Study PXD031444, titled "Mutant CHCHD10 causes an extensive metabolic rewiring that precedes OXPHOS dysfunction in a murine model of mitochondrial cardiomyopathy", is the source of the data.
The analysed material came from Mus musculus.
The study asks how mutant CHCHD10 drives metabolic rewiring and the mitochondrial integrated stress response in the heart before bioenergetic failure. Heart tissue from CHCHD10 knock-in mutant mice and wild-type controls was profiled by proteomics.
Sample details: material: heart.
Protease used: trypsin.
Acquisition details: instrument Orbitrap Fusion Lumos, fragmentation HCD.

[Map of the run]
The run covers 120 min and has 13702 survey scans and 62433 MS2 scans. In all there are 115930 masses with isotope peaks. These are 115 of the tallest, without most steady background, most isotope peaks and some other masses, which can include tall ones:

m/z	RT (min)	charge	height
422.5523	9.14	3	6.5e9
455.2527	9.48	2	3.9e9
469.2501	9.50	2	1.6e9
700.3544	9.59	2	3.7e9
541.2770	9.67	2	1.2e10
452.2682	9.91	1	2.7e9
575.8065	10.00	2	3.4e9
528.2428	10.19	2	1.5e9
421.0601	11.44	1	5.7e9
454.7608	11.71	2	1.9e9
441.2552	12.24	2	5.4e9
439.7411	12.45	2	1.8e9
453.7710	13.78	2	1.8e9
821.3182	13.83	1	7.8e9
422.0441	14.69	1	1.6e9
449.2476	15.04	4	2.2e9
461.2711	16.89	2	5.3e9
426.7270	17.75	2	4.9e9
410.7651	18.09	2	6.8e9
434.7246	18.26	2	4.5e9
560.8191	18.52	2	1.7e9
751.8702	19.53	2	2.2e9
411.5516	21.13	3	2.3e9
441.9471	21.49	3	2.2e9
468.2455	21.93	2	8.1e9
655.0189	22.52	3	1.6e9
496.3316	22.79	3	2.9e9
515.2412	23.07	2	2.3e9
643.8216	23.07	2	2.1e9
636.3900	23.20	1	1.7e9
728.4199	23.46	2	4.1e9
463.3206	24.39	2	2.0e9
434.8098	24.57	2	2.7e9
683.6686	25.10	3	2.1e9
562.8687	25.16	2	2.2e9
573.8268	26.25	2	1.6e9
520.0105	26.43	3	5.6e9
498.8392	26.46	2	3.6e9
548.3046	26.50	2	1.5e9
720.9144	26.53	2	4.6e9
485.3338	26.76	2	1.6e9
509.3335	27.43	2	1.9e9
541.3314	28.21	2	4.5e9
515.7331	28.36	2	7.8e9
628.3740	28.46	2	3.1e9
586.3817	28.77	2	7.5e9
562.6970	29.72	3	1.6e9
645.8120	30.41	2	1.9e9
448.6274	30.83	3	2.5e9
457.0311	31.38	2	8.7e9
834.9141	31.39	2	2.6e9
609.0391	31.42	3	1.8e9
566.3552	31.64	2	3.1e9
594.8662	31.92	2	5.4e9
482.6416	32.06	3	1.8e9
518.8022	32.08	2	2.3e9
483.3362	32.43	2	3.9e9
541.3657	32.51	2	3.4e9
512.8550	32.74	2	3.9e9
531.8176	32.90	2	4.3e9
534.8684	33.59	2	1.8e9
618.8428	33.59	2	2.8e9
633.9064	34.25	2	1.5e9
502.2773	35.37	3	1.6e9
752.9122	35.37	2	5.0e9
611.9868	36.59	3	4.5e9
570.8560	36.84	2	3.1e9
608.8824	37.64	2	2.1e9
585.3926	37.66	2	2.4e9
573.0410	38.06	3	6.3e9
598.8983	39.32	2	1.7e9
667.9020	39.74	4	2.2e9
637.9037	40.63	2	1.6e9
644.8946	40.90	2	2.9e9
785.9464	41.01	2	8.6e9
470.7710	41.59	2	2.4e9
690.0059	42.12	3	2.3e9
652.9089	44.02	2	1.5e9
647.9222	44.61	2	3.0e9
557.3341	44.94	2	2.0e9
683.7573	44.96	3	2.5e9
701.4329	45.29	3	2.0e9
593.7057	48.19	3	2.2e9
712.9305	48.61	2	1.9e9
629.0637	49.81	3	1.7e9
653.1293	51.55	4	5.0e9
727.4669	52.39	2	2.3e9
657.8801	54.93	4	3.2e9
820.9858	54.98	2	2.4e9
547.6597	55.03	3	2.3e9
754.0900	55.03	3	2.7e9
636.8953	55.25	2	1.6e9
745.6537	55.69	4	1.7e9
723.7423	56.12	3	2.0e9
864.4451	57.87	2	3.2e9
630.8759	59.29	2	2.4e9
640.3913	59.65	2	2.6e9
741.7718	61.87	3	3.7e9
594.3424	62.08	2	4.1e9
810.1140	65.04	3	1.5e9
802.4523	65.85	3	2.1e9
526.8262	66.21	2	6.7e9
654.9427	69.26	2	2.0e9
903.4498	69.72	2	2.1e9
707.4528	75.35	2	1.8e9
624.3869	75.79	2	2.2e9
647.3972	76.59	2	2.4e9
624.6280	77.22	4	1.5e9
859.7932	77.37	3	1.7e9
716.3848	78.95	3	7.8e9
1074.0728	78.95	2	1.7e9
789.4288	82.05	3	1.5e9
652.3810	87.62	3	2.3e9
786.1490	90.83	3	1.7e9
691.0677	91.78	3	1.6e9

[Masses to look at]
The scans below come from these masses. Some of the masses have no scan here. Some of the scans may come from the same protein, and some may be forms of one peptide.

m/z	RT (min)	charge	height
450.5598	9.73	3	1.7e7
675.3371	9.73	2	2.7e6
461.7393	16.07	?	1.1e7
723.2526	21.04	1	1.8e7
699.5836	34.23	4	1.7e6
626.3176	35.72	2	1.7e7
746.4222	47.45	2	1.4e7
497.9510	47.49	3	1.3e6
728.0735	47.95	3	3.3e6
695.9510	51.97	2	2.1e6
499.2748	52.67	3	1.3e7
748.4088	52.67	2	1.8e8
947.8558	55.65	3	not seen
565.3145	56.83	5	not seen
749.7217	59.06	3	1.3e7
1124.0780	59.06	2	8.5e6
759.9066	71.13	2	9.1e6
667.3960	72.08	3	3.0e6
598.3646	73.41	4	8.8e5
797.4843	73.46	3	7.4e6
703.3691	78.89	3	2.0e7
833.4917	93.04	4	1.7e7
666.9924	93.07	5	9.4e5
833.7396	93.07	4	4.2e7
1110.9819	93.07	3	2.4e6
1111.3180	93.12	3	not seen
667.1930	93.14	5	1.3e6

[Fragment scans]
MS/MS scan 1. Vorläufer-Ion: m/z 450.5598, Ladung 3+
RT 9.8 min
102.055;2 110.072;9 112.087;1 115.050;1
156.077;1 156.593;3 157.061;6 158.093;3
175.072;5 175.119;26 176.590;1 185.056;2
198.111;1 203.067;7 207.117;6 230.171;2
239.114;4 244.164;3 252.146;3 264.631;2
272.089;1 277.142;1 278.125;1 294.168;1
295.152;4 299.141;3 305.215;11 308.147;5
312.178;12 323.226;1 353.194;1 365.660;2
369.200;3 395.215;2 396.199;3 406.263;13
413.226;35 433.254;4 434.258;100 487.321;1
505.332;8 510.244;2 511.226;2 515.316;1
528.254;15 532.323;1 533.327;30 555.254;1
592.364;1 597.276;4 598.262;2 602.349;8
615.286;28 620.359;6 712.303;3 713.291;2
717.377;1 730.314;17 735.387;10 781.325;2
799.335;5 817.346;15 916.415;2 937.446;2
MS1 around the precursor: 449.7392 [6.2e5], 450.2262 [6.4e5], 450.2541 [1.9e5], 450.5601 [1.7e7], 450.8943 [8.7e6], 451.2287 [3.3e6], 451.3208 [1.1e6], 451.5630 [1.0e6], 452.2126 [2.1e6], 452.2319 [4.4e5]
Candidate sequences:
1) (tmtpro)-EVSDSDTHR: 99%
Annotation:
ion	m/z
immonium E	102.055
immonium H	110.072
immonium R-NH3	112.087
y(2)++	156.593
y(1)-NH3	158.093
int. SD-CO	175.072
y(1)	175.119
int. SD-H2O	185.056
y(3)-H2O++	198.111
int. SD	203.067
y(3)++	207.117
int. TH	239.114
y(4)++	264.631
y(2)-H2O	294.168
y(2)-NH3	295.152
y(5)-H2O++	299.141
intact tag	305.215
y(5)++	308.147
y(2)	312.178
y(6)++	365.660
y(3)-H2O	395.215
y(3)-NH3	396.199
a(1)	406.263
y(3)	413.226
b(1)	434.258
a(2)	505.332
y(4)-H2O	510.244
y(4)-NH3	511.226
b(2)-H2O	515.316
y(4)	528.254
b(2)	533.327
a(3)	592.364
y(5)-H2O	597.276
y(5)-NH3	598.262
b(3)-H2O	602.349
y(5)	615.286
b(3)	620.359
y(6)-H2O	712.303
y(6)-NH3	713.291
b(4)-H2O	717.377
y(6)	730.314
b(4)	735.387
y(7)-H2O	799.335
y(7)	817.346
y(8)	916.415
b(6)	937.446

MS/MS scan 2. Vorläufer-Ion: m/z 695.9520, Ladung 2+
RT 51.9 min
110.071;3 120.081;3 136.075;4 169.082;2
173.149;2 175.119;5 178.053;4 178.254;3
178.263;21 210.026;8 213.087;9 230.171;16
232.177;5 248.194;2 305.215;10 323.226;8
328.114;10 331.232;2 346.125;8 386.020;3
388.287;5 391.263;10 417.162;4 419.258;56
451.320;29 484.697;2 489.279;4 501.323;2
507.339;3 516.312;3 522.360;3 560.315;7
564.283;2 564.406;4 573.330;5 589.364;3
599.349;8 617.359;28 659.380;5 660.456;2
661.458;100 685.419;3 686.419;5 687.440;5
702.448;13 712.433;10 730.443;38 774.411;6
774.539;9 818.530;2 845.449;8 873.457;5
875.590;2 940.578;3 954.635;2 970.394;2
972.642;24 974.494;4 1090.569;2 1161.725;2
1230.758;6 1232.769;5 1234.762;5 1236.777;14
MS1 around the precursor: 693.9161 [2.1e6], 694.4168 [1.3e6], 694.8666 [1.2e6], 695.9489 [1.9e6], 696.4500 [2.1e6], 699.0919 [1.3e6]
Candidate sequences:
1) (tmtpro)-NPTIPLK(tmtpro): 99%
Annotation:
ion	m/z
intact tag	305.215
a(1)	391.263
b(1)	419.258
y(1)	451.320
b(2)	516.312
y(2)	564.406
a(3)	589.364
b(3)-H2O	599.349
b(3)	617.359
y(3)	661.458
parent-NH3++	687.440
a(4)	702.448
b(4)-H2O	712.433
b(4)	730.443
y(4)	774.539
y(5)	875.590
b(6)	940.578
y(6)-H2O	954.635
y(6)	972.642

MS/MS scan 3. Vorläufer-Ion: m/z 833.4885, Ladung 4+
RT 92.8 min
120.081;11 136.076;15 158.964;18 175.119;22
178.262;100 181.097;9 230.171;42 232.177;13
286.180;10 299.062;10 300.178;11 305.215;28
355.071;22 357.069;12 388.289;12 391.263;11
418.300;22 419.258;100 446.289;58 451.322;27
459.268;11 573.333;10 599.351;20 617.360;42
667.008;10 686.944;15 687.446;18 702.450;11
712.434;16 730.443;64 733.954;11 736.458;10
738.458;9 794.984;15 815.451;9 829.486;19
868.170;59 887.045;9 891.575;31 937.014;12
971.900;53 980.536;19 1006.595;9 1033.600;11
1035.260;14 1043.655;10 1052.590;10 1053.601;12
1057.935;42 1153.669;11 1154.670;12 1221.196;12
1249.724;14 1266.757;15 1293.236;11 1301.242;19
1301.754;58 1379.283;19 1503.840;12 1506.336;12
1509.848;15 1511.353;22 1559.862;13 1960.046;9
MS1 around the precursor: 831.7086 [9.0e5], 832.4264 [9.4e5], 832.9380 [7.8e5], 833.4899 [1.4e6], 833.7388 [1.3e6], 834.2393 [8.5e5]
Compared with scan 2, the neutral mass is about 1940.04 Da heavier. The peaks in common include that scan's b(1), b(3) and b(4).
Candidate sequences:
1) (tmtpro)-NPTIPLK(tmtpro)SELAYEIFDK(tmtpro)GQVR: 99%
Annotation:
ion	m/z
immonium F	120.081
immonium Y	136.076
y(1)	175.119
intact tag	305.215
a(1)	391.263
b(1)	419.258
y(5)++	446.289
y(4)	459.268
b(3)-H2O	599.351
b(3)	617.360
b(7)++	686.944
b(7)++ isotope	687.446
a(4)	702.450
b(4)-H2O	712.434
b(4)	730.443
b(9)++	794.984
y(11)++	815.451
b(11)++	887.045
y(5)	891.575
y(6)	1006.595
y(7)	1153.669
b(15)-NH3++	1154.670
y(8)-NH3	1249.724
y(8)	1266.757
y(17)++	1301.242

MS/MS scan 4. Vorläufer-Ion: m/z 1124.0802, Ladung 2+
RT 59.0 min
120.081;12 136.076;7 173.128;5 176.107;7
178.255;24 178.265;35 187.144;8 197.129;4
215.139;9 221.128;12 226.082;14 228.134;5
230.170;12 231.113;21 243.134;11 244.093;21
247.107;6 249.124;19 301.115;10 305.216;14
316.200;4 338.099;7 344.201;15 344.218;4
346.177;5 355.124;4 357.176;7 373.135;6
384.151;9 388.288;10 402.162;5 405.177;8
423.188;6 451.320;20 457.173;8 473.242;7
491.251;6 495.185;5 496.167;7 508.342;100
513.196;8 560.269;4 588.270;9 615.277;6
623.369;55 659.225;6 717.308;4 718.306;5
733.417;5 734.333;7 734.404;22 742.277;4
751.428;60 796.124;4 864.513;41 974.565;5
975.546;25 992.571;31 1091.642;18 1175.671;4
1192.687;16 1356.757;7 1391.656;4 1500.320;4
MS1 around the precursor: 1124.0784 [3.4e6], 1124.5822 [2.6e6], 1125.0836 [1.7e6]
Candidate sequences:
1) FTIENEGTYTVQIQDGK(tmtpro): 99%
Annotation:
ion	m/z
immonium F	120.081
immonium Y	136.076
int. TI-CO	187.144
int. TI-H2O	197.129
int. TI	215.139
a(2)	221.128
int. EN-H2O	226.082
int. VQ	228.134
b(2)-H2O	231.113
int. IE	243.134
int. EN	244.093
b(2)	249.124
int. NEG	301.115
intact tag	305.216
b(3)-H2O	344.201
int. ENE-H2O	355.124
int. IEN	357.176
int. ENE	373.135
int. NEGT	402.162
int. GTYT	423.188
y(1)	451.320
b(4)-H2O	473.242
b(4)	491.251
y(2)	508.342
b(5)-NH3	588.270
y(3)	623.369
b(6)-NH3	717.308
y(4)-H2O	733.417
b(6)	734.333
y(4)-NH3	734.404
y(4)	751.428
y(5)	864.513
y(6)-H2O	974.565
y(6)-NH3	975.546
y(6)	992.571
y(7)	1091.642
y(8)-NH3	1175.671
y(8)	1192.687

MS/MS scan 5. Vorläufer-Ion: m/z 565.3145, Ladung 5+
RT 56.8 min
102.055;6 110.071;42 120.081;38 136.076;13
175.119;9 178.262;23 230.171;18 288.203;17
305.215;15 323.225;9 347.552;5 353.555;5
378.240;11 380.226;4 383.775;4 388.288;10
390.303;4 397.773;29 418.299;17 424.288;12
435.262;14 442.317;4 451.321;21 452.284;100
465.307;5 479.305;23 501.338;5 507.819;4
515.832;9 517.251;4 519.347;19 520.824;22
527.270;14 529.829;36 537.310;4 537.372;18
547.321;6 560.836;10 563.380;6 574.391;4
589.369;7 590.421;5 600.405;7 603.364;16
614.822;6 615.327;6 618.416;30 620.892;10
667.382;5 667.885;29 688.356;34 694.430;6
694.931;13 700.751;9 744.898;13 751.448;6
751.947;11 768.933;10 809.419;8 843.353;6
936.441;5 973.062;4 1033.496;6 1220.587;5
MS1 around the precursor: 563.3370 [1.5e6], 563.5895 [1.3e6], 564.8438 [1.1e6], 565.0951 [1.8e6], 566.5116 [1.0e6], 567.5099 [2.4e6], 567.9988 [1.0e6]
Candidate sequences:
1) (tmtpro)-GK(tmtpro)YTFEIFD(-h2o)GK(tmtpro)DSHQR: 45%
2) (tmtpro)-GK(tmtpro)YTFEIFDGK(tmtpro)D(-h2o)SHQR: 45%
Same sequence; the site is what is uncertain.
Annotation (best match):
ion	m/z
immonium E	102.055
immonium H	110.071
immonium F	120.081
immonium Y	136.076
y(1)	175.119
intact tag	305.215
b(2)++	397.773
b(3)++	479.305
b(4)-H2O++	520.824
y(4)	527.270
b(4)++	529.829
b(5)++	603.364
y(8)++	614.822
y(8)++ isotope	615.327
b(6)++	667.885
y(9)++	688.356
y(10)++	744.898
y(11)++	809.419

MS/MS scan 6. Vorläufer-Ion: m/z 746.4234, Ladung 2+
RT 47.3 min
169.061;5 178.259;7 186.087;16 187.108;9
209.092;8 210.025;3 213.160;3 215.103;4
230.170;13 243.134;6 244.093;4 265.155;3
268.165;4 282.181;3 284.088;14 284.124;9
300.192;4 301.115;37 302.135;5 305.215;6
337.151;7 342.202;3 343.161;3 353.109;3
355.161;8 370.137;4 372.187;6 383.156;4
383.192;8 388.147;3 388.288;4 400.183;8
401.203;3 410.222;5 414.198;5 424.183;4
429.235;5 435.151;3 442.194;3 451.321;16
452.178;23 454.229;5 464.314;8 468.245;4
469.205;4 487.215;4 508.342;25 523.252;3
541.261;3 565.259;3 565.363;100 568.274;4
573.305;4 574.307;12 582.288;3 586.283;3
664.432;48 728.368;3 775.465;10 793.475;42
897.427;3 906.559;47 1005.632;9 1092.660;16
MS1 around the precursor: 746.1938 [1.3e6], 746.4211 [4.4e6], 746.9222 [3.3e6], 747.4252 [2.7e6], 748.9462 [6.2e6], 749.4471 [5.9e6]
Candidate sequences:
1) GQDVSVLEVGGK(tmtpro): 99%
Annotation:
ion	m/z
b(2)-NH3	169.061
b(2)	186.087
int. VS	187.108
int. VL	213.160
int. DV	215.103
int. LE	243.134
int. QD	244.093
int. SVL-H2O	282.181
b(3)-NH3	284.088
int. DVS-H2O	284.124
int. SVL	300.192
b(3)	301.115
int. DVS	302.135
intact tag	305.215
int. VLE	342.202
int. QDV	343.161
a(4)	372.187
b(4)-NH3	383.156
b(4)	400.183
int. DVSV	401.203
int. SVLE	429.235
y(1)	451.321
b(5)-H2O	469.205
b(5)	487.215
y(2)	508.342
y(3)	565.363
b(6)-H2O	568.274
b(6)	586.283
y(4)	664.432
y(5)-H2O	775.465
y(5)	793.475
y(6)	906.559
y(7)	1005.632
y(8)	1092.660

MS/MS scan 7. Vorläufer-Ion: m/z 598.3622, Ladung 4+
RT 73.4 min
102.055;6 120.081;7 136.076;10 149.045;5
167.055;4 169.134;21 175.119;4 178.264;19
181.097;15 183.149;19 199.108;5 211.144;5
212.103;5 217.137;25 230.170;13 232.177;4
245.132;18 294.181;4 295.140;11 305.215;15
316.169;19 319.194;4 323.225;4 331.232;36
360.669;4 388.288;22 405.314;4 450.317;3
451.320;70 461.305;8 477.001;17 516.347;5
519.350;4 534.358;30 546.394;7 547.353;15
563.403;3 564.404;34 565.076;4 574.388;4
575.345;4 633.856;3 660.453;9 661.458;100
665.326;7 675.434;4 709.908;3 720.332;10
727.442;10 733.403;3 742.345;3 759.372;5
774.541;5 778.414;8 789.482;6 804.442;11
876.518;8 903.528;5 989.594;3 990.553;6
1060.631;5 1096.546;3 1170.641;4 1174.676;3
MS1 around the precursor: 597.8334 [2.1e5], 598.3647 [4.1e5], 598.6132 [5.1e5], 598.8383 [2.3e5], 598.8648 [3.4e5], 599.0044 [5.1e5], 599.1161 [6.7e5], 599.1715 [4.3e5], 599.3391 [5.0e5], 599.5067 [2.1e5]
Against scan 2, the neutral mass is about 999.53 Da heavier. Shared peaks include that scan's y(1), y(2), y(3) and y(4).
Candidate sequences:
1) LMALSNEIK(tmtpro)NPTIPLK(tmtpro): 99%
Annotation:
ion	m/z
immonium E	102.055
int. PT-H2O	181.097
int. IP-CO	183.149
int. PT	199.108
int. IP	211.144
int. NP	212.103
a(2)	217.137
b(2)	245.132
intact tag	305.215
b(3)	316.169
y(3)++	331.232
y(1)	451.320
y(2)-H2O	546.394
int. K(tmtpro)N	547.353
y(2)	564.404
y(3)	661.458
int. EIK(tmtpro)	675.434
b(10)++	709.908
b(7)-NH3	742.345
b(7)	759.372
y(4)	774.541
int. NEIK(tmtpro)	789.482

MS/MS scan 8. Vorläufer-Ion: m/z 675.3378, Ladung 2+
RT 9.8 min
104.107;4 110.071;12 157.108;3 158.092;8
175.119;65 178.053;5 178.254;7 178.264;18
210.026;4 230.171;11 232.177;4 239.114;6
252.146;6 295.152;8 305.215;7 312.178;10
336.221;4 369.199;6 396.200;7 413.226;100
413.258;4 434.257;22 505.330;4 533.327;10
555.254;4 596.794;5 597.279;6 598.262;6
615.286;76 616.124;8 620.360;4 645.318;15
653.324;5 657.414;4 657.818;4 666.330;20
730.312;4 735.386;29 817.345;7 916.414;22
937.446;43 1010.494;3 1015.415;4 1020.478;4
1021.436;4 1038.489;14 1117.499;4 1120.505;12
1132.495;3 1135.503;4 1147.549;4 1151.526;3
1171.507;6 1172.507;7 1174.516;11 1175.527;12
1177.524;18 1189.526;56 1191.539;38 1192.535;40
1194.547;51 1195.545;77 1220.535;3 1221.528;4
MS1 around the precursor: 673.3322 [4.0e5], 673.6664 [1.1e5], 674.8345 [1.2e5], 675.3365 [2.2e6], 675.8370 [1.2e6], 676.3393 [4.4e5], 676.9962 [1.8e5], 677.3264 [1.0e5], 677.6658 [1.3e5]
The same neutral mass as scan 1, in a different charge state and at about the same time. Shared peaks include that scan's b(6), y(1), y(2), y(3), y(5), y(6), y(7) and y(8).
Candidate sequences:
1) (tmtpro)-EVSDSDTHR: 99%
Annotation:
ion	m/z
immonium H	110.071
y(1)-H2O	157.108
y(1)-NH3	158.092
y(1)	175.119
int. TH	239.114
y(2)-NH3	295.152
intact tag	305.215
y(2)	312.178
y(3)-NH3	396.200
y(3)	413.226
b(1)	434.257
a(2)	505.330
b(2)	533.327
y(5)-H2O	597.279
y(5)-NH3	598.262
y(5)	615.286
b(3)	620.360
parent-H2O++	666.330
y(6)	730.312
b(4)	735.386
y(7)	817.345
y(8)	916.414
b(6)	937.446
a(7)	1010.494
b(7)-H2O	1020.478
b(7)	1038.489

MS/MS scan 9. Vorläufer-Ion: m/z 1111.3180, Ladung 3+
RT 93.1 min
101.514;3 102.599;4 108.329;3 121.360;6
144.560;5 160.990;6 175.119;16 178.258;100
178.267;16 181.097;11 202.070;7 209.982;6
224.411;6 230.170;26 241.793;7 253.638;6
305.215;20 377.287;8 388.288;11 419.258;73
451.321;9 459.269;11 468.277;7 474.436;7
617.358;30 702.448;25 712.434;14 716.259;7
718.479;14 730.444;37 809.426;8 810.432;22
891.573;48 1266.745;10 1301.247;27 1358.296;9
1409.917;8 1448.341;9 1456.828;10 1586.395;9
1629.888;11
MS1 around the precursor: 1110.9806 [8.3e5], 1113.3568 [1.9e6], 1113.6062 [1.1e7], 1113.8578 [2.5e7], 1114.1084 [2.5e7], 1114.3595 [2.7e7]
Candidate sequences:
1) (tmtpro)-NPTIPLK(tmtpro)SELAYEIFDK(tmtpro)GQVR with an M+1 precursor: 90%
Annotation:
ion	m/z
y(1)	175.119
intact tag	305.215
b(1)	419.258
y(4)	459.269
b(3)	617.358
a(4)	702.448
b(4)-H2O	712.434
b(4)	730.444
y(5)	891.573
y(8)	1266.745
y(17)++	1301.247
y(20)-NH3++	1448.341
y(20)++	1456.828
y(11)	1629.888

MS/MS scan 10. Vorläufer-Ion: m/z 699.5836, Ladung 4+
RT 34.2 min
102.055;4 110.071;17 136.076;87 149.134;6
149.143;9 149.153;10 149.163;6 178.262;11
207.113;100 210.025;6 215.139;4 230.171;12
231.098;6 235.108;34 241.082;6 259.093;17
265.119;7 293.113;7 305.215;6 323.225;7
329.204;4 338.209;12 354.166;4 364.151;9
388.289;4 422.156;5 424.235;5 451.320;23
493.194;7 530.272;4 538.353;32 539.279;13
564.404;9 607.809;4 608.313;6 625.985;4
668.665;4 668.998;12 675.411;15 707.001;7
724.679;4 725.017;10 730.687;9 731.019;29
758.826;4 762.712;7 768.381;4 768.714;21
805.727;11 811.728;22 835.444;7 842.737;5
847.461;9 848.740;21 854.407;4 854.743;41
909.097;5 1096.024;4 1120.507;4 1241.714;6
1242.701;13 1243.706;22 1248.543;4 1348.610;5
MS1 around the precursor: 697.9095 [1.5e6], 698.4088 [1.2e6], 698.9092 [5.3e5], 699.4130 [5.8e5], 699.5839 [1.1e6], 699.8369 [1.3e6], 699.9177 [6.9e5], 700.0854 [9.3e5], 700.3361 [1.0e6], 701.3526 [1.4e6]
Candidate sequences:
1) AYEEIADEERFEVHTEGDHSK(tmtpro): 99%
Annotation:
ion	m/z
immonium E	102.055
immonium H	110.071
immonium Y	136.076
a(2)	207.113
int. TE	231.098
b(2)	235.108
int. EE-H2O	241.082
int. EE	259.093
int. YE-CO	265.119
int. YE	293.113
intact tag	305.215
y(3)-H2O++	329.204
y(3)++	338.209
b(3)	364.151
int. YEE	422.156
y(5)++	424.235
y(1)	451.320
b(4)	493.194
y(7)-H2O++	530.272
y(2)	538.353
y(7)++	539.279
y(8)++	607.809
y(8)++ isotope	608.313
y(14)+++	668.665
y(3)	675.411
y(15)+++	707.001
y(16)+++	730.687
y(17)+++	768.381
y(5)	847.461
y(19)+++	854.407

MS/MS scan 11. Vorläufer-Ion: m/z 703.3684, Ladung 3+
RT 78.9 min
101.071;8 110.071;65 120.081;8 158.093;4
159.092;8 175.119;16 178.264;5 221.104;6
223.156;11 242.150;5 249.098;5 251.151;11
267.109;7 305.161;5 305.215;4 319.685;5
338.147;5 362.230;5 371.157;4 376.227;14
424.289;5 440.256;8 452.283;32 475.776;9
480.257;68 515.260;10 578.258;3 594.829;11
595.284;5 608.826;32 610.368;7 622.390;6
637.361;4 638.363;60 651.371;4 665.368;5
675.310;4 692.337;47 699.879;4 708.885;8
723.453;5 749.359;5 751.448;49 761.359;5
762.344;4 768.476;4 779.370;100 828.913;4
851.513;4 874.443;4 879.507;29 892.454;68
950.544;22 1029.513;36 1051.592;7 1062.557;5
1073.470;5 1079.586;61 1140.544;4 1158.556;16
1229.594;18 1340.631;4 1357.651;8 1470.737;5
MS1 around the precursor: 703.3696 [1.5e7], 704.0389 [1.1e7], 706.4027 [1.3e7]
Candidate sequences:
1) (tmtpro)-FWLQAEHLSPDASFR: 99%
Annotation:
ion	m/z
immonium Q	101.071
immonium H	110.071
immonium F	120.081
y(1)-NH3	158.093
immonium W	159.092
y(1)	175.119
int. HL-CO	223.156
int. LQ	242.150
int. EH-H2O	249.098
int. HL	251.151
int. EH	267.109
y(2)-NH3	305.161
intact tag	305.215
int. AEH	338.147
int. SPDA	371.157
a(1)	424.289
b(1)	452.283
y(4)	480.257
y(9)++	515.260
y(5)-NH3	578.258
y(5)	595.284
b(7)++	608.826
a(2)	610.368
b(2)	638.363
b(8)++	665.368
y(6)-NH3	675.310
y(6)	692.337
b(9)-H2O++	699.879
b(9)++	708.885
a(3)	723.453
b(3)	751.448
y(7)-H2O	761.359
y(7)-NH3	762.344
y(7)	779.370
y(14)++	828.913
a(4)	851.513
y(8)-H2O	874.443
b(4)	879.507
y(8)	892.454
b(5)	950.544
y(9)	1029.513
a(6)	1051.592
b(6)-NH3	1062.557
b(6)	1079.586
y(10)-H2O	1140.544
y(10)	1158.556
y(11)	1229.594
y(12)-NH3	1340.631
y(12)	1357.651
y(13)	1470.737

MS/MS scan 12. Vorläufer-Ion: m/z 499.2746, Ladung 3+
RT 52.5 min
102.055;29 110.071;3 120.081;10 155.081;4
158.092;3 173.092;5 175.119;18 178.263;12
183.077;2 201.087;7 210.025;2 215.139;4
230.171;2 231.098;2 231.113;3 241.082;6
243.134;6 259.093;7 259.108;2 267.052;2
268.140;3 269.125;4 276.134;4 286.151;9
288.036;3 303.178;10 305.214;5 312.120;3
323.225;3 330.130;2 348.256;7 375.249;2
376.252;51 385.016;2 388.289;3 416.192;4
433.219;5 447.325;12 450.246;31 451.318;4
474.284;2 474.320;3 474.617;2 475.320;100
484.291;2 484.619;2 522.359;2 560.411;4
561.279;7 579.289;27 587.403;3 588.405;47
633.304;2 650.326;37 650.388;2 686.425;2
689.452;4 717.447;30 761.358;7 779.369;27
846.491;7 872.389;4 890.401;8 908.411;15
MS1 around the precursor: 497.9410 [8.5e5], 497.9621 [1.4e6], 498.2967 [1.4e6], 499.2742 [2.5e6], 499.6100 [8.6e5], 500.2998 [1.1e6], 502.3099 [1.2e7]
Candidate sequences:
1) (tmtpro)-AVLEEAEFQR: 99%
Annotation:
ion	m/z
immonium E	102.055
immonium F	120.081
y(1)-NH3	158.092
int. EA-CO	173.092
y(1)	175.119
int. EA-H2O	183.077
int. EA	201.087
int. LE-CO	215.139
int. EE-CO	231.098
int. EE-H2O	241.082
int. LE	243.134
int. EE	259.093
int. FQ	276.134
y(2)-NH3	286.151
y(2)	303.178
intact tag	305.214
int. EEA-H2O	312.120
int. EEA	330.130
a(1)	348.256
b(1)	376.252
y(3)-NH3	433.219
a(2)	447.325
y(3)	450.246
b(2)	475.320
a(3)	560.411
y(4)-H2O	561.279
y(4)	579.289
b(3)	588.405
y(5)-NH3	633.304
y(5)	650.326
a(4)	689.452
b(4)	717.447
y(6)-H2O	761.358
y(6)	779.369
b(5)	846.491
y(7)-H2O	890.401
y(7)	908.411

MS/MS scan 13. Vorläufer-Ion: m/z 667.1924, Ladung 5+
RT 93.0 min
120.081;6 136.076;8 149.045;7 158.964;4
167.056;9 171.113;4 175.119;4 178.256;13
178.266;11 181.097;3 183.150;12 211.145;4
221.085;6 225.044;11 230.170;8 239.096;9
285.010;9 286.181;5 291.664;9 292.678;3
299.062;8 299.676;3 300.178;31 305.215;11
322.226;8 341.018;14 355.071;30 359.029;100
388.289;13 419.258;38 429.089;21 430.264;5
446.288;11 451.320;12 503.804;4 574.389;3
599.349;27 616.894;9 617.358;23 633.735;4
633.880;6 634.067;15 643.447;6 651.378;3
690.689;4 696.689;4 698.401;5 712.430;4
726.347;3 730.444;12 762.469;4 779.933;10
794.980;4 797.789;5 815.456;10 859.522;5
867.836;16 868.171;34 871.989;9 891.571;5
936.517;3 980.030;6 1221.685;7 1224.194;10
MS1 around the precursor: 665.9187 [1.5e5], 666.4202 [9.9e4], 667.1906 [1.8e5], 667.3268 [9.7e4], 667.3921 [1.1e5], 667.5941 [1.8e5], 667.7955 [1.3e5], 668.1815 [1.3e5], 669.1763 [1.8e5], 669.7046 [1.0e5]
Candidate sequences:
1) (tmtpro)-NPTIPLK(tmtpro)SELAYEIFDK(tmtpro)GQVR with an M+1 precursor: 99%
Annotation:
ion	m/z
immonium F	120.081
immonium Y	136.076
y(1)	175.119
intact tag	305.215
b(1)	419.258
y(5)++	446.288
y(6)++	503.804
b(3)-H2O	599.349
b(3)	617.358
y(8)++	633.880
int. PLK(tmtpro)	643.447
y(9)++	698.401
b(4)-H2O	712.430
b(4)	730.444
int. LK(tmtpro)SE	762.469
y(10)++	779.933
b(9)++	794.980
y(15)+++	797.789
y(11)++	815.456
int. PLK(tmtpro)SE	859.522
y(17)+++	867.836
y(17)+++ isotope	868.171
y(12)++	871.989
y(5)	891.571
y(13)++	936.517
y(14)++	980.030

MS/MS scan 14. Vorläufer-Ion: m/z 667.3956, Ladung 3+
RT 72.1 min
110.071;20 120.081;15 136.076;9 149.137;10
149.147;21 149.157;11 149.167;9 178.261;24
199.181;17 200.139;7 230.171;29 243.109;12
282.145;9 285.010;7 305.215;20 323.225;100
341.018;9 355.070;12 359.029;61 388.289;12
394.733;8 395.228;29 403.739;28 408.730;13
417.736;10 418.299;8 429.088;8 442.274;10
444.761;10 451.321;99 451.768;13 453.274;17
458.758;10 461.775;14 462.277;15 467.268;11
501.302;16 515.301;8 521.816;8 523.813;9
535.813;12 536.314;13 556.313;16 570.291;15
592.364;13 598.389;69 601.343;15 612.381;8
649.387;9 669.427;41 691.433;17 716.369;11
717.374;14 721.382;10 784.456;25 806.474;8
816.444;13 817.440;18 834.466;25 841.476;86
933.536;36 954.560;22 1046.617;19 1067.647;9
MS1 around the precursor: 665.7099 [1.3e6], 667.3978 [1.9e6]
Candidate sequences:
1) (tmtpro)-NQSSLVLIGDAFK(tmtpro): 99%
Annotation:
ion	m/z
immonium F	120.081
intact tag	305.215
y(1)	451.321
y(2)	598.389
y(3)	669.427
b(4)	721.382
y(4)	784.456
a(5)	806.474
b(5)-NH3	817.440
b(5)	834.466
y(5)	841.476
b(6)	933.536
y(6)	954.560
b(7)	1046.617
y(7)	1067.647

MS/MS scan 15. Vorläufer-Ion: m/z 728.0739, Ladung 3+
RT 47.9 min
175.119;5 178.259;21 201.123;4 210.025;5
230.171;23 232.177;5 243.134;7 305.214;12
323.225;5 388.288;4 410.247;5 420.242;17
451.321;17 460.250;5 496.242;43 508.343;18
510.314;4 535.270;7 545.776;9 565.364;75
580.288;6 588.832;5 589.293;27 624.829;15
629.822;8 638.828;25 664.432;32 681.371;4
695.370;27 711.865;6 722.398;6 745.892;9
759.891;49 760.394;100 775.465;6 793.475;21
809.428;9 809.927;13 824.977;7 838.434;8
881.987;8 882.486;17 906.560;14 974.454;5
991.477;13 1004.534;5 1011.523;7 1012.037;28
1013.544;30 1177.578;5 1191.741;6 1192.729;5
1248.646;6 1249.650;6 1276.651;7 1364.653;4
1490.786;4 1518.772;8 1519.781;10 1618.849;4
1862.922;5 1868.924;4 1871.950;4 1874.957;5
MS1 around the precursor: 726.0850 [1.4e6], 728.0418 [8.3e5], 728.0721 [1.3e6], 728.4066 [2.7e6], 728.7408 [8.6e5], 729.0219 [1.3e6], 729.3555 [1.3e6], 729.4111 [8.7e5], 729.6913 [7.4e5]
Compared with scan 6, the neutral mass is about 690.37 Da heavier. The peaks in common include that scan's y(1), y(2), y(3), y(4), y(5) and y(6). Shifted by that mass: scan 6's b(3) to 991.477 (b(6) here), b(5) to 1177.578 (b(8) here), b(6) to 1276.651 (b(9) here).
Candidate sequences:
1) (tmtpro)-DDRGQDVSVLEVGGK(tmtpro): 99%
Annotation:
ion	m/z
int. LE	243.134
intact tag	305.214
b(1)	420.242
y(1)	451.321
b(6)++	496.242
y(2)	508.343
b(2)	535.270
b(7)++	545.776
y(3)	565.364
b(8)-H2O++	580.288
b(8)++	589.293
b(9)-H2O++	629.822
b(9)++	638.828
y(4)	664.432
b(10)++	695.370
parent-NH3+++	722.398
b(11)++	759.891
y(5)-H2O	775.465
y(5)	793.475
b(12)++	809.428
b(12)++ isotope	809.927
y(14)++	881.987
y(6)	906.560
b(6)-NH3	974.454
b(6)	991.477
b(8)	1177.578
a(9)	1248.646
a(9) isotope	1249.650
b(9)	1276.651
a(11)	1490.786
b(11)	1518.772
b(11) isotope	1519.781

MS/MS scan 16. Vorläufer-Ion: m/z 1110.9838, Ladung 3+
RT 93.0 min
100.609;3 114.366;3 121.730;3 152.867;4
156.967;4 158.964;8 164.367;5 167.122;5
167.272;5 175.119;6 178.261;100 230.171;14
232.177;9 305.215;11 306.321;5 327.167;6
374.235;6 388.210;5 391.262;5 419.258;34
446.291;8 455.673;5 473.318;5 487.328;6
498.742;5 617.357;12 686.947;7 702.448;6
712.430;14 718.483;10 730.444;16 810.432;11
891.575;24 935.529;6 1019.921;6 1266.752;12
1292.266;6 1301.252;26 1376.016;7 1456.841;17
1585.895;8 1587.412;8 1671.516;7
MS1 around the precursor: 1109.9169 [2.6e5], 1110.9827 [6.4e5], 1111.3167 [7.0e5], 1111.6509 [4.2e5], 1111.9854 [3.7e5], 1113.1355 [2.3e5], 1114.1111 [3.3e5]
The same neutral mass as scan 3, in a different charge state and at about the same time. Recurring here: scan 3's b(3), b(4), b(7)++, y(1), y(5), y(5)++, y(8) and y(17)++.
Candidate sequences:
1) (tmtpro)-NPTIPLK(tmtpro)SELAYEIFDK(tmtpro)GQVR: 90%
Annotation:
ion	m/z
y(1)	175.119
intact tag	305.215
a(1)	391.262
b(1)	419.258
y(5)++	446.291
b(3)	617.357
b(7)++	686.947
a(4)	702.448
b(4)-H2O	712.430
b(4)	730.444
y(5)	891.575
y(8)	1266.752
y(17)++	1301.252
y(20)++	1456.841

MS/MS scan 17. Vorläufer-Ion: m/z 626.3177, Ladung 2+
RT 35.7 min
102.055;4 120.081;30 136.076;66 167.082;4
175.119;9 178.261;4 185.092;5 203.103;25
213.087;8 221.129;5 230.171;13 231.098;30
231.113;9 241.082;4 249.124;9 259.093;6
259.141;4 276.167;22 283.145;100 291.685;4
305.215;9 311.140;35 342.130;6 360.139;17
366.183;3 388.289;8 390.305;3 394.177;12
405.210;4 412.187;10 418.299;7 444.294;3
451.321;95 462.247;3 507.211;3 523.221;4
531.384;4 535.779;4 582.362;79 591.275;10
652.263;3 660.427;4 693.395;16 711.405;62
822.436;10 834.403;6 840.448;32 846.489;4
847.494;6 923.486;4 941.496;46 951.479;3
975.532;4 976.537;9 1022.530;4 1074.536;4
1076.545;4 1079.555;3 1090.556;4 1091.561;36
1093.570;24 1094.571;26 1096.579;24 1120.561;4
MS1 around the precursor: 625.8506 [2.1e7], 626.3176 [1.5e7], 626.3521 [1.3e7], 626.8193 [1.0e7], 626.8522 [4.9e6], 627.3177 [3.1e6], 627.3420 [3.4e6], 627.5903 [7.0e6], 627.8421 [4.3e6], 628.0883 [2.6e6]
Candidate sequences:
1) YFTEEMK(tmtpro): 99%
Annotation:
ion	m/z
immonium E	102.055
immonium F	120.081
immonium Y	136.076
int. TE-CO	203.103
int. TE-H2O	213.087
int. FT-CO	221.129
int. TE	231.098
int. FT-H2O	231.113
int. EE-H2O	241.082
int. FT	249.124
int. EE	259.093
a(2)	283.145
intact tag	305.215
b(2)	311.140
int. TEE-H2O	342.130
int. TEE	360.139
b(3)-H2O	394.177
b(3)	412.187
y(1)	451.321
y(5)-H2O++	462.247
int. FTEE	507.211
b(4)-H2O	523.221
y(6)-H2O++	535.779
y(2)	582.362
b(5)-H2O	652.263
y(3)-H2O	693.395
y(3)	711.405
y(4)-H2O	822.436
y(4)	840.448
y(5)-H2O	923.486
y(5)	941.496

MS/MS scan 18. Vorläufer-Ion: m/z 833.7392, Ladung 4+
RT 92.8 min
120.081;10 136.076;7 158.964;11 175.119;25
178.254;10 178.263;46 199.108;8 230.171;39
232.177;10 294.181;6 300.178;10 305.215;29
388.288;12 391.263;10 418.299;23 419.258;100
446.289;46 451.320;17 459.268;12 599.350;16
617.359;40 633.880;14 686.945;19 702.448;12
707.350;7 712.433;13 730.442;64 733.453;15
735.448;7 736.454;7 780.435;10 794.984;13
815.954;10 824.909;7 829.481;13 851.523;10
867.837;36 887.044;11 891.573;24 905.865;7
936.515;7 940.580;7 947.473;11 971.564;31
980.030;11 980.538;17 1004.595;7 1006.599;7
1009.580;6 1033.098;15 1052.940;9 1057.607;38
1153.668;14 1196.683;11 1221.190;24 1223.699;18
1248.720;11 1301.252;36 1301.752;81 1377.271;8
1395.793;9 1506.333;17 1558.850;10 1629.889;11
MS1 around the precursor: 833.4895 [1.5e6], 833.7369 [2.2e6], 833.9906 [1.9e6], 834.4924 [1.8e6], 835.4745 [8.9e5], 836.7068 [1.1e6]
Candidate sequences:
1) (tmtpro)-NPTIPLK(tmtpro)SELAYEIFDK(tmtpro)GQVR with an M+1 precursor: 99%
Annotation:
ion	m/z
immonium F	120.081
immonium Y	136.076
y(1)	175.119
int. PT	199.108
intact tag	305.215
a(1)	391.263
b(1)	419.258
y(5)++	446.289
y(4)	459.268
b(3)-H2O	599.350
b(3)	617.359
y(8)++	633.880
b(7)++	686.945
a(4)	702.448
b(4)-H2O	712.433
b(4)	730.442
b(9)++	794.984
b(10)++	851.523
y(17)+++	867.837
b(11)++	887.044
y(5)	891.573
y(13)++	936.515
b(6)	940.580
y(20)+++	971.564
y(14)++	980.030
y(14)++ isotope	980.538
y(6)	1006.599
b(13)++	1033.098
b(20)+++	1052.940
y(7)	1153.668
y(17)++	1301.252
y(17)++ isotope	1301.752
y(9)	1395.793
y(10)	1558.850
y(11)	1629.889

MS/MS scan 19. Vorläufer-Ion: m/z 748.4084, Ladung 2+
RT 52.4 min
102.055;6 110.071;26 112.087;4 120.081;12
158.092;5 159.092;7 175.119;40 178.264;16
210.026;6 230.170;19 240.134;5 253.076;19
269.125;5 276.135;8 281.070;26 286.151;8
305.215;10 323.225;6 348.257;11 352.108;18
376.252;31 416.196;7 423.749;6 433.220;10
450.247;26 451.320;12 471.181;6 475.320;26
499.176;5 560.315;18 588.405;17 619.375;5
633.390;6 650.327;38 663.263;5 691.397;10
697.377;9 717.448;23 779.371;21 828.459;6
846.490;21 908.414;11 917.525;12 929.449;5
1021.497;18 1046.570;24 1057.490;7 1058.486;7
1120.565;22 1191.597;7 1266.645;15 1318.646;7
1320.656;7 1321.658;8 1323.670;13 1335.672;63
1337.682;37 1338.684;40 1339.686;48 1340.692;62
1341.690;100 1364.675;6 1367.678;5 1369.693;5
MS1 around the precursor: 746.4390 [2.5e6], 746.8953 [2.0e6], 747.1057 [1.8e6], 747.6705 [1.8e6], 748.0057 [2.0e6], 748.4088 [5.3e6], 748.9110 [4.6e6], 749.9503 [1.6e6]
Same neutral mass as scan 12, at another charge and at about the same time. Recurring here: scan 12's b(3), b(4), b(5), y(1), y(3), y(5), y(6) and y(7).
Candidate sequences:
1) (tmtpro)-AVLEEAEFQR: 99%
Annotation:
ion	m/z
immonium E	102.055
immonium R-NH3	112.087
immonium F	120.081
y(1)-NH3	158.092
y(1)	175.119
y(2)-NH3	286.151
intact tag	305.215
a(1)	348.257
b(1)	376.252
y(3)-NH3	433.220
y(3)	450.247
b(2)	475.320
b(3)	588.405
y(5)	650.327
b(4)	717.448
y(6)	779.371
b(5)	846.490
y(7)	908.414
b(6)	917.525
y(8)	1021.497
b(7)	1046.570
y(9)	1120.565

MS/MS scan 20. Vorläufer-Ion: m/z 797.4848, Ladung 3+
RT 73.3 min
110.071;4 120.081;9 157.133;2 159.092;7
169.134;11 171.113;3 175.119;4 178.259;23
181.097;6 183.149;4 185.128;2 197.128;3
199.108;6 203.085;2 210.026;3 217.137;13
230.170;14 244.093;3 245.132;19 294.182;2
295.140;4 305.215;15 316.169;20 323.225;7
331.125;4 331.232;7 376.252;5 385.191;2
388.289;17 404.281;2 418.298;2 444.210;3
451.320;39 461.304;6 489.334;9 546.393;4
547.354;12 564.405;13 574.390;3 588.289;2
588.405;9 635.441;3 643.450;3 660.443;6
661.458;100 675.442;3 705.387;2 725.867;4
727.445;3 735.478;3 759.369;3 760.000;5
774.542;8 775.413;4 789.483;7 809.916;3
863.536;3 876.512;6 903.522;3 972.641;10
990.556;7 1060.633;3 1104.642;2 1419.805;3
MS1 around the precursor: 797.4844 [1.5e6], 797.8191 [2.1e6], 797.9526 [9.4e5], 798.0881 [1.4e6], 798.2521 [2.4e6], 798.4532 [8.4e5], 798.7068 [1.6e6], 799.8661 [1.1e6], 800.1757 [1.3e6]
The same neutral mass as scan 7, at another charge and at about the same time. The peaks in common include that scan's b(2), b(3), b(7), y(1), y(2), y(3), y(3)++ and y(4).
Candidate sequences:
1) LMALSNEIK(tmtpro)NPTIPLK(tmtpro): 99%
Annotation:
ion	m/z
int. AL-CO	157.133
int. PT-CO	171.113
int. PT-H2O	181.097
int. AL	185.128
int. PT	199.108
int. MA	203.085
a(2)	217.137
int. NE	244.093
b(2)	245.132
intact tag	305.215
b(3)	316.169
int. SNE	331.125
y(3)++	331.232
int. LSNE	444.210
y(1)	451.320
y(2)-H2O	546.393
int. K(tmtpro)N	547.354
y(2)	564.405
y(3)-H2O	643.450
y(3)	661.458
b(7)	759.369
y(8)++	760.000
y(4)	774.542
int. NEIK(tmtpro)	789.483
y(6)	972.641

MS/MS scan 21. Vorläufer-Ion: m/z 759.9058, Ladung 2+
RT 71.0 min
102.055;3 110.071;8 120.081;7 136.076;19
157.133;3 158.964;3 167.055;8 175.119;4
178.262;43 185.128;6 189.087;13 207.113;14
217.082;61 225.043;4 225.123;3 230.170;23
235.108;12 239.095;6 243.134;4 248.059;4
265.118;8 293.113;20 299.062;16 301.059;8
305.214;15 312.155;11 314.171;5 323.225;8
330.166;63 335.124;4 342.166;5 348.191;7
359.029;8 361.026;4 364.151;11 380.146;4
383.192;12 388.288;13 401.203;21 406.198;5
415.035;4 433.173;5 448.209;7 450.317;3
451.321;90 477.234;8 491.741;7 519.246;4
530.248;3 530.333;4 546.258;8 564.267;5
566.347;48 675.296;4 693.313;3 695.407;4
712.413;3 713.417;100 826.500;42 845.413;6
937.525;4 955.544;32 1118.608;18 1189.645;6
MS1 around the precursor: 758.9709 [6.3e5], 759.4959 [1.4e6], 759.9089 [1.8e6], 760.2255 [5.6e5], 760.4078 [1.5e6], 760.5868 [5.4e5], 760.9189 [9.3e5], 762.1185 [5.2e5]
Candidate sequences:
1) SELAYEIFDK(tmtpro): 99%
Annotation:
ion	m/z
immonium E	102.055
immonium F	120.081
immonium Y	136.076
int. LA-CO	157.133
int. LA	185.128
a(2)	189.087
int. AY-CO	207.113
b(2)	217.082
int. EL-H2O	225.123
int. AY	235.108
int. EL	243.134
int. YE-CO	265.118
int. YE	293.113
intact tag	305.214
b(3)-H2O	312.155
int. ELA	314.171
b(3)	330.166
int. LAY	348.191
int. AYE	364.151
b(4)-H2O	383.192
b(4)	401.203
int. YEI	406.198
y(1)	451.321
int. ELAY	477.234
b(5)-H2O	546.258
b(5)	564.267
y(2)	566.347
b(6)-H2O	675.296
b(6)	693.313
y(3)-H2O	695.407
y(3)	713.417
y(4)	826.500
y(5)-H2O	937.525
y(5)	955.544
y(6)	1118.608
y(7)	1189.645

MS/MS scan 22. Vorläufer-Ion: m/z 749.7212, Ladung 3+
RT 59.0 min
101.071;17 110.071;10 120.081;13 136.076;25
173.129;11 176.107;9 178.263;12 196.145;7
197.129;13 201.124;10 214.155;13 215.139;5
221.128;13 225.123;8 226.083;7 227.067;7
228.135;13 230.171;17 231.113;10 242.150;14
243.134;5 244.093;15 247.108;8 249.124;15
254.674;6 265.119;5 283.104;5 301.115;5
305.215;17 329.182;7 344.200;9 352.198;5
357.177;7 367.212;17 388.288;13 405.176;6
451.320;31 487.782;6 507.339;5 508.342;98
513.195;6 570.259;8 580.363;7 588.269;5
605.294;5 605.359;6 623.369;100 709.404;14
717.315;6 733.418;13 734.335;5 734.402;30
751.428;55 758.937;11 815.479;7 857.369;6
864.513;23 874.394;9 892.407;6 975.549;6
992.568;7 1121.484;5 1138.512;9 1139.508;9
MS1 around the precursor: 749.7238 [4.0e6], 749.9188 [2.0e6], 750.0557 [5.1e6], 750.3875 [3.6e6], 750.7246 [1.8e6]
Same neutral mass as scan 4, in a different charge state and at about the same time. The peaks in common include that scan's b(2), b(6), y(1), y(2), y(3), y(4), y(5) and y(6).
Candidate sequences:
1) FTIENEGTYTVQIQDGK(tmtpro): 99%
Annotation:
ion	m/z
immonium Q	101.071
immonium F	120.081
immonium Y	136.076
int. TV-CO	173.129
int. TI-H2O	197.129
int. TV	201.124
int. QI-CO	214.155
int. TI	215.139
a(2)	221.128
int. IE-H2O	225.123
int. EN-H2O	226.083
int. VQ	228.135
b(2)-H2O	231.113
int. QI	242.150
int. IE	243.134
int. EN	244.093
int. TY-H2O	247.108
b(2)	249.124
y(2)++	254.674
int. TY	265.119
int. NEG-H2O	283.104
int. NEG	301.115
intact tag	305.215
int. TVQ	329.182
b(3)-H2O	344.200
int. IEN	357.177
y(4)-H2O++	367.212
y(1)	451.320
y(6)-H2O++	487.782
y(2)	508.342
b(5)-NH3	588.269
b(5)	605.294
y(3)-H2O	605.359
y(3)	623.369
b(6)-NH3	717.315
y(4)-H2O	733.418
b(6)	734.335
y(4)-NH3	734.402
y(4)	751.428
y(5)	864.513
b(8)-H2O	874.394
b(8)	892.407
y(6)-NH3	975.549
y(6)	992.568
b(10)-H2O	1138.512
b(10)-H2O isotope	1139.508

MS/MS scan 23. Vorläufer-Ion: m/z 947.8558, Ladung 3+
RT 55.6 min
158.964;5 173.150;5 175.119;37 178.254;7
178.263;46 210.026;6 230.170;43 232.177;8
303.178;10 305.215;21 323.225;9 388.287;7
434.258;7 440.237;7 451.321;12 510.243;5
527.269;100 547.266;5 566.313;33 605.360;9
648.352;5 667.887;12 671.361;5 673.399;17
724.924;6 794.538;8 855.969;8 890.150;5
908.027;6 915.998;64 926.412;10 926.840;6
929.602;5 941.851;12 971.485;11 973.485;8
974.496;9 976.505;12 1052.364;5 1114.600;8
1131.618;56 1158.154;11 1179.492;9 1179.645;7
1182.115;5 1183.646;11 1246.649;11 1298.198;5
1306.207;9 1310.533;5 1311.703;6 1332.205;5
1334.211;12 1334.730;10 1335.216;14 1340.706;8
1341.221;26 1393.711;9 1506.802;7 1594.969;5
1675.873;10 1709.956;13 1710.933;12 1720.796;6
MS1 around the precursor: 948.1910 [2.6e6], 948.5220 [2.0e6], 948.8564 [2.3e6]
Candidate sequences:
1) (tmtpro)-GK(tmtpro)YTFEIFDGK(tmtpro)DSHQR with an M+1 precursor: 99%
Annotation:
ion	m/z
y(1)	175.119
y(2)	303.178
intact tag	305.215
y(3)	440.237
y(4)-NH3	510.243
y(4)	527.269
y(7)++	566.313
int. DGK(tmtpro)	605.360
b(6)++	667.887
b(2)	794.538
a(3)	929.602
parent-NH3+++	941.851
y(7)-NH3	1114.600
y(7)	1131.618
y(8)	1246.649
y(9)	1393.711
y(10)	1506.802
b(9)	1709.956

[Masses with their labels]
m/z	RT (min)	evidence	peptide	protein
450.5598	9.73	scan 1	(tmtpro)-EVSDSDTHR	Myom2
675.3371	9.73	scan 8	(tmtpro)-EVSDSDTHR	Myom2
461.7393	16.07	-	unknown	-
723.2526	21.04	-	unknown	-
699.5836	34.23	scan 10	AYEEIADEERFEVHTEGDHSK(tmtpro)	Myom2
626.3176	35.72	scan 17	YFTEEMK(tmtpro)	Myom2
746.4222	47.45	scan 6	GQDVSVLEVGGK(tmtpro)	Myom2
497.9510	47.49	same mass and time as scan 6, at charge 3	GQDVSVLEVGGK(tmtpro)	Myom2
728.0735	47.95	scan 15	(tmtpro)-DDRGQDVSVLEVGGK(tmtpro)	Myom2
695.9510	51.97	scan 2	(tmtpro)-NPTIPLK(tmtpro)	Myom2
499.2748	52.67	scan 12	(tmtpro)-AVLEEAEFQR	Myom2
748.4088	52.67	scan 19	(tmtpro)-AVLEEAEFQR	Myom2
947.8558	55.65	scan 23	(tmtpro)-GK(tmtpro)YTFEIFDGK(tmtpro)DSHQR with an M+1 precursor	Myom2
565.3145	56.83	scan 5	(tmtpro)-GK(tmtpro)YTFEIFD(-h2o)GK(tmtpro)DSHQR (site uncertain)	Myom2
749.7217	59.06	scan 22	FTIENEGTYTVQIQDGK(tmtpro)	Myom2
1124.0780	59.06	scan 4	FTIENEGTYTVQIQDGK(tmtpro)	Myom2
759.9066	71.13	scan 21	SELAYEIFDK(tmtpro)	Myom2
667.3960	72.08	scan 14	(tmtpro)-NQSSLVLIGDAFK(tmtpro)	Myom2
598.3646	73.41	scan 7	LMALSNEIK(tmtpro)NPTIPLK(tmtpro)	Myom2
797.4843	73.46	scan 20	LMALSNEIK(tmtpro)NPTIPLK(tmtpro)	Myom2
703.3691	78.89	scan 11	(tmtpro)-FWLQAEHLSPDASFR	Myom2
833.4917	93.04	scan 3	(tmtpro)-NPTIPLK(tmtpro)SELAYEIFDK(tmtpro)GQVR	Myom2
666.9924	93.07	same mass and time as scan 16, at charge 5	(tmtpro)-NPTIPLK(tmtpro)SELAYEIFDK(tmtpro)GQVR	Myom2
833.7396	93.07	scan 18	(tmtpro)-NPTIPLK(tmtpro)SELAYEIFDK(tmtpro)GQVR with an M+1 precursor	Myom2
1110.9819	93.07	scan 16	(tmtpro)-NPTIPLK(tmtpro)SELAYEIFDK(tmtpro)GQVR	Myom2
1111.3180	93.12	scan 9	(tmtpro)-NPTIPLK(tmtpro)SELAYEIFDK(tmtpro)GQVR with an M+1 precursor	Myom2
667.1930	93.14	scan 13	(tmtpro)-NPTIPLK(tmtpro)SELAYEIFDK(tmtpro)GQVR with an M+1 precursor	Myom2

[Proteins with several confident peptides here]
- Scans 1, 2, 3, 4, 5, 6, 7, 8, 9, 10, 11, 12, 13, 14, 15, 16, 17, 18, 19, 20, 21, 22 and 23: 14 peptides of Myomesin 2 (Myom2, Q14BI5). These scans cover residues 946-966, 1004-1048, 1055-1063, 1080-1096, 1099-1121, 1204-1218, 1255-1261 and 1299-1314 of its 1463 residues.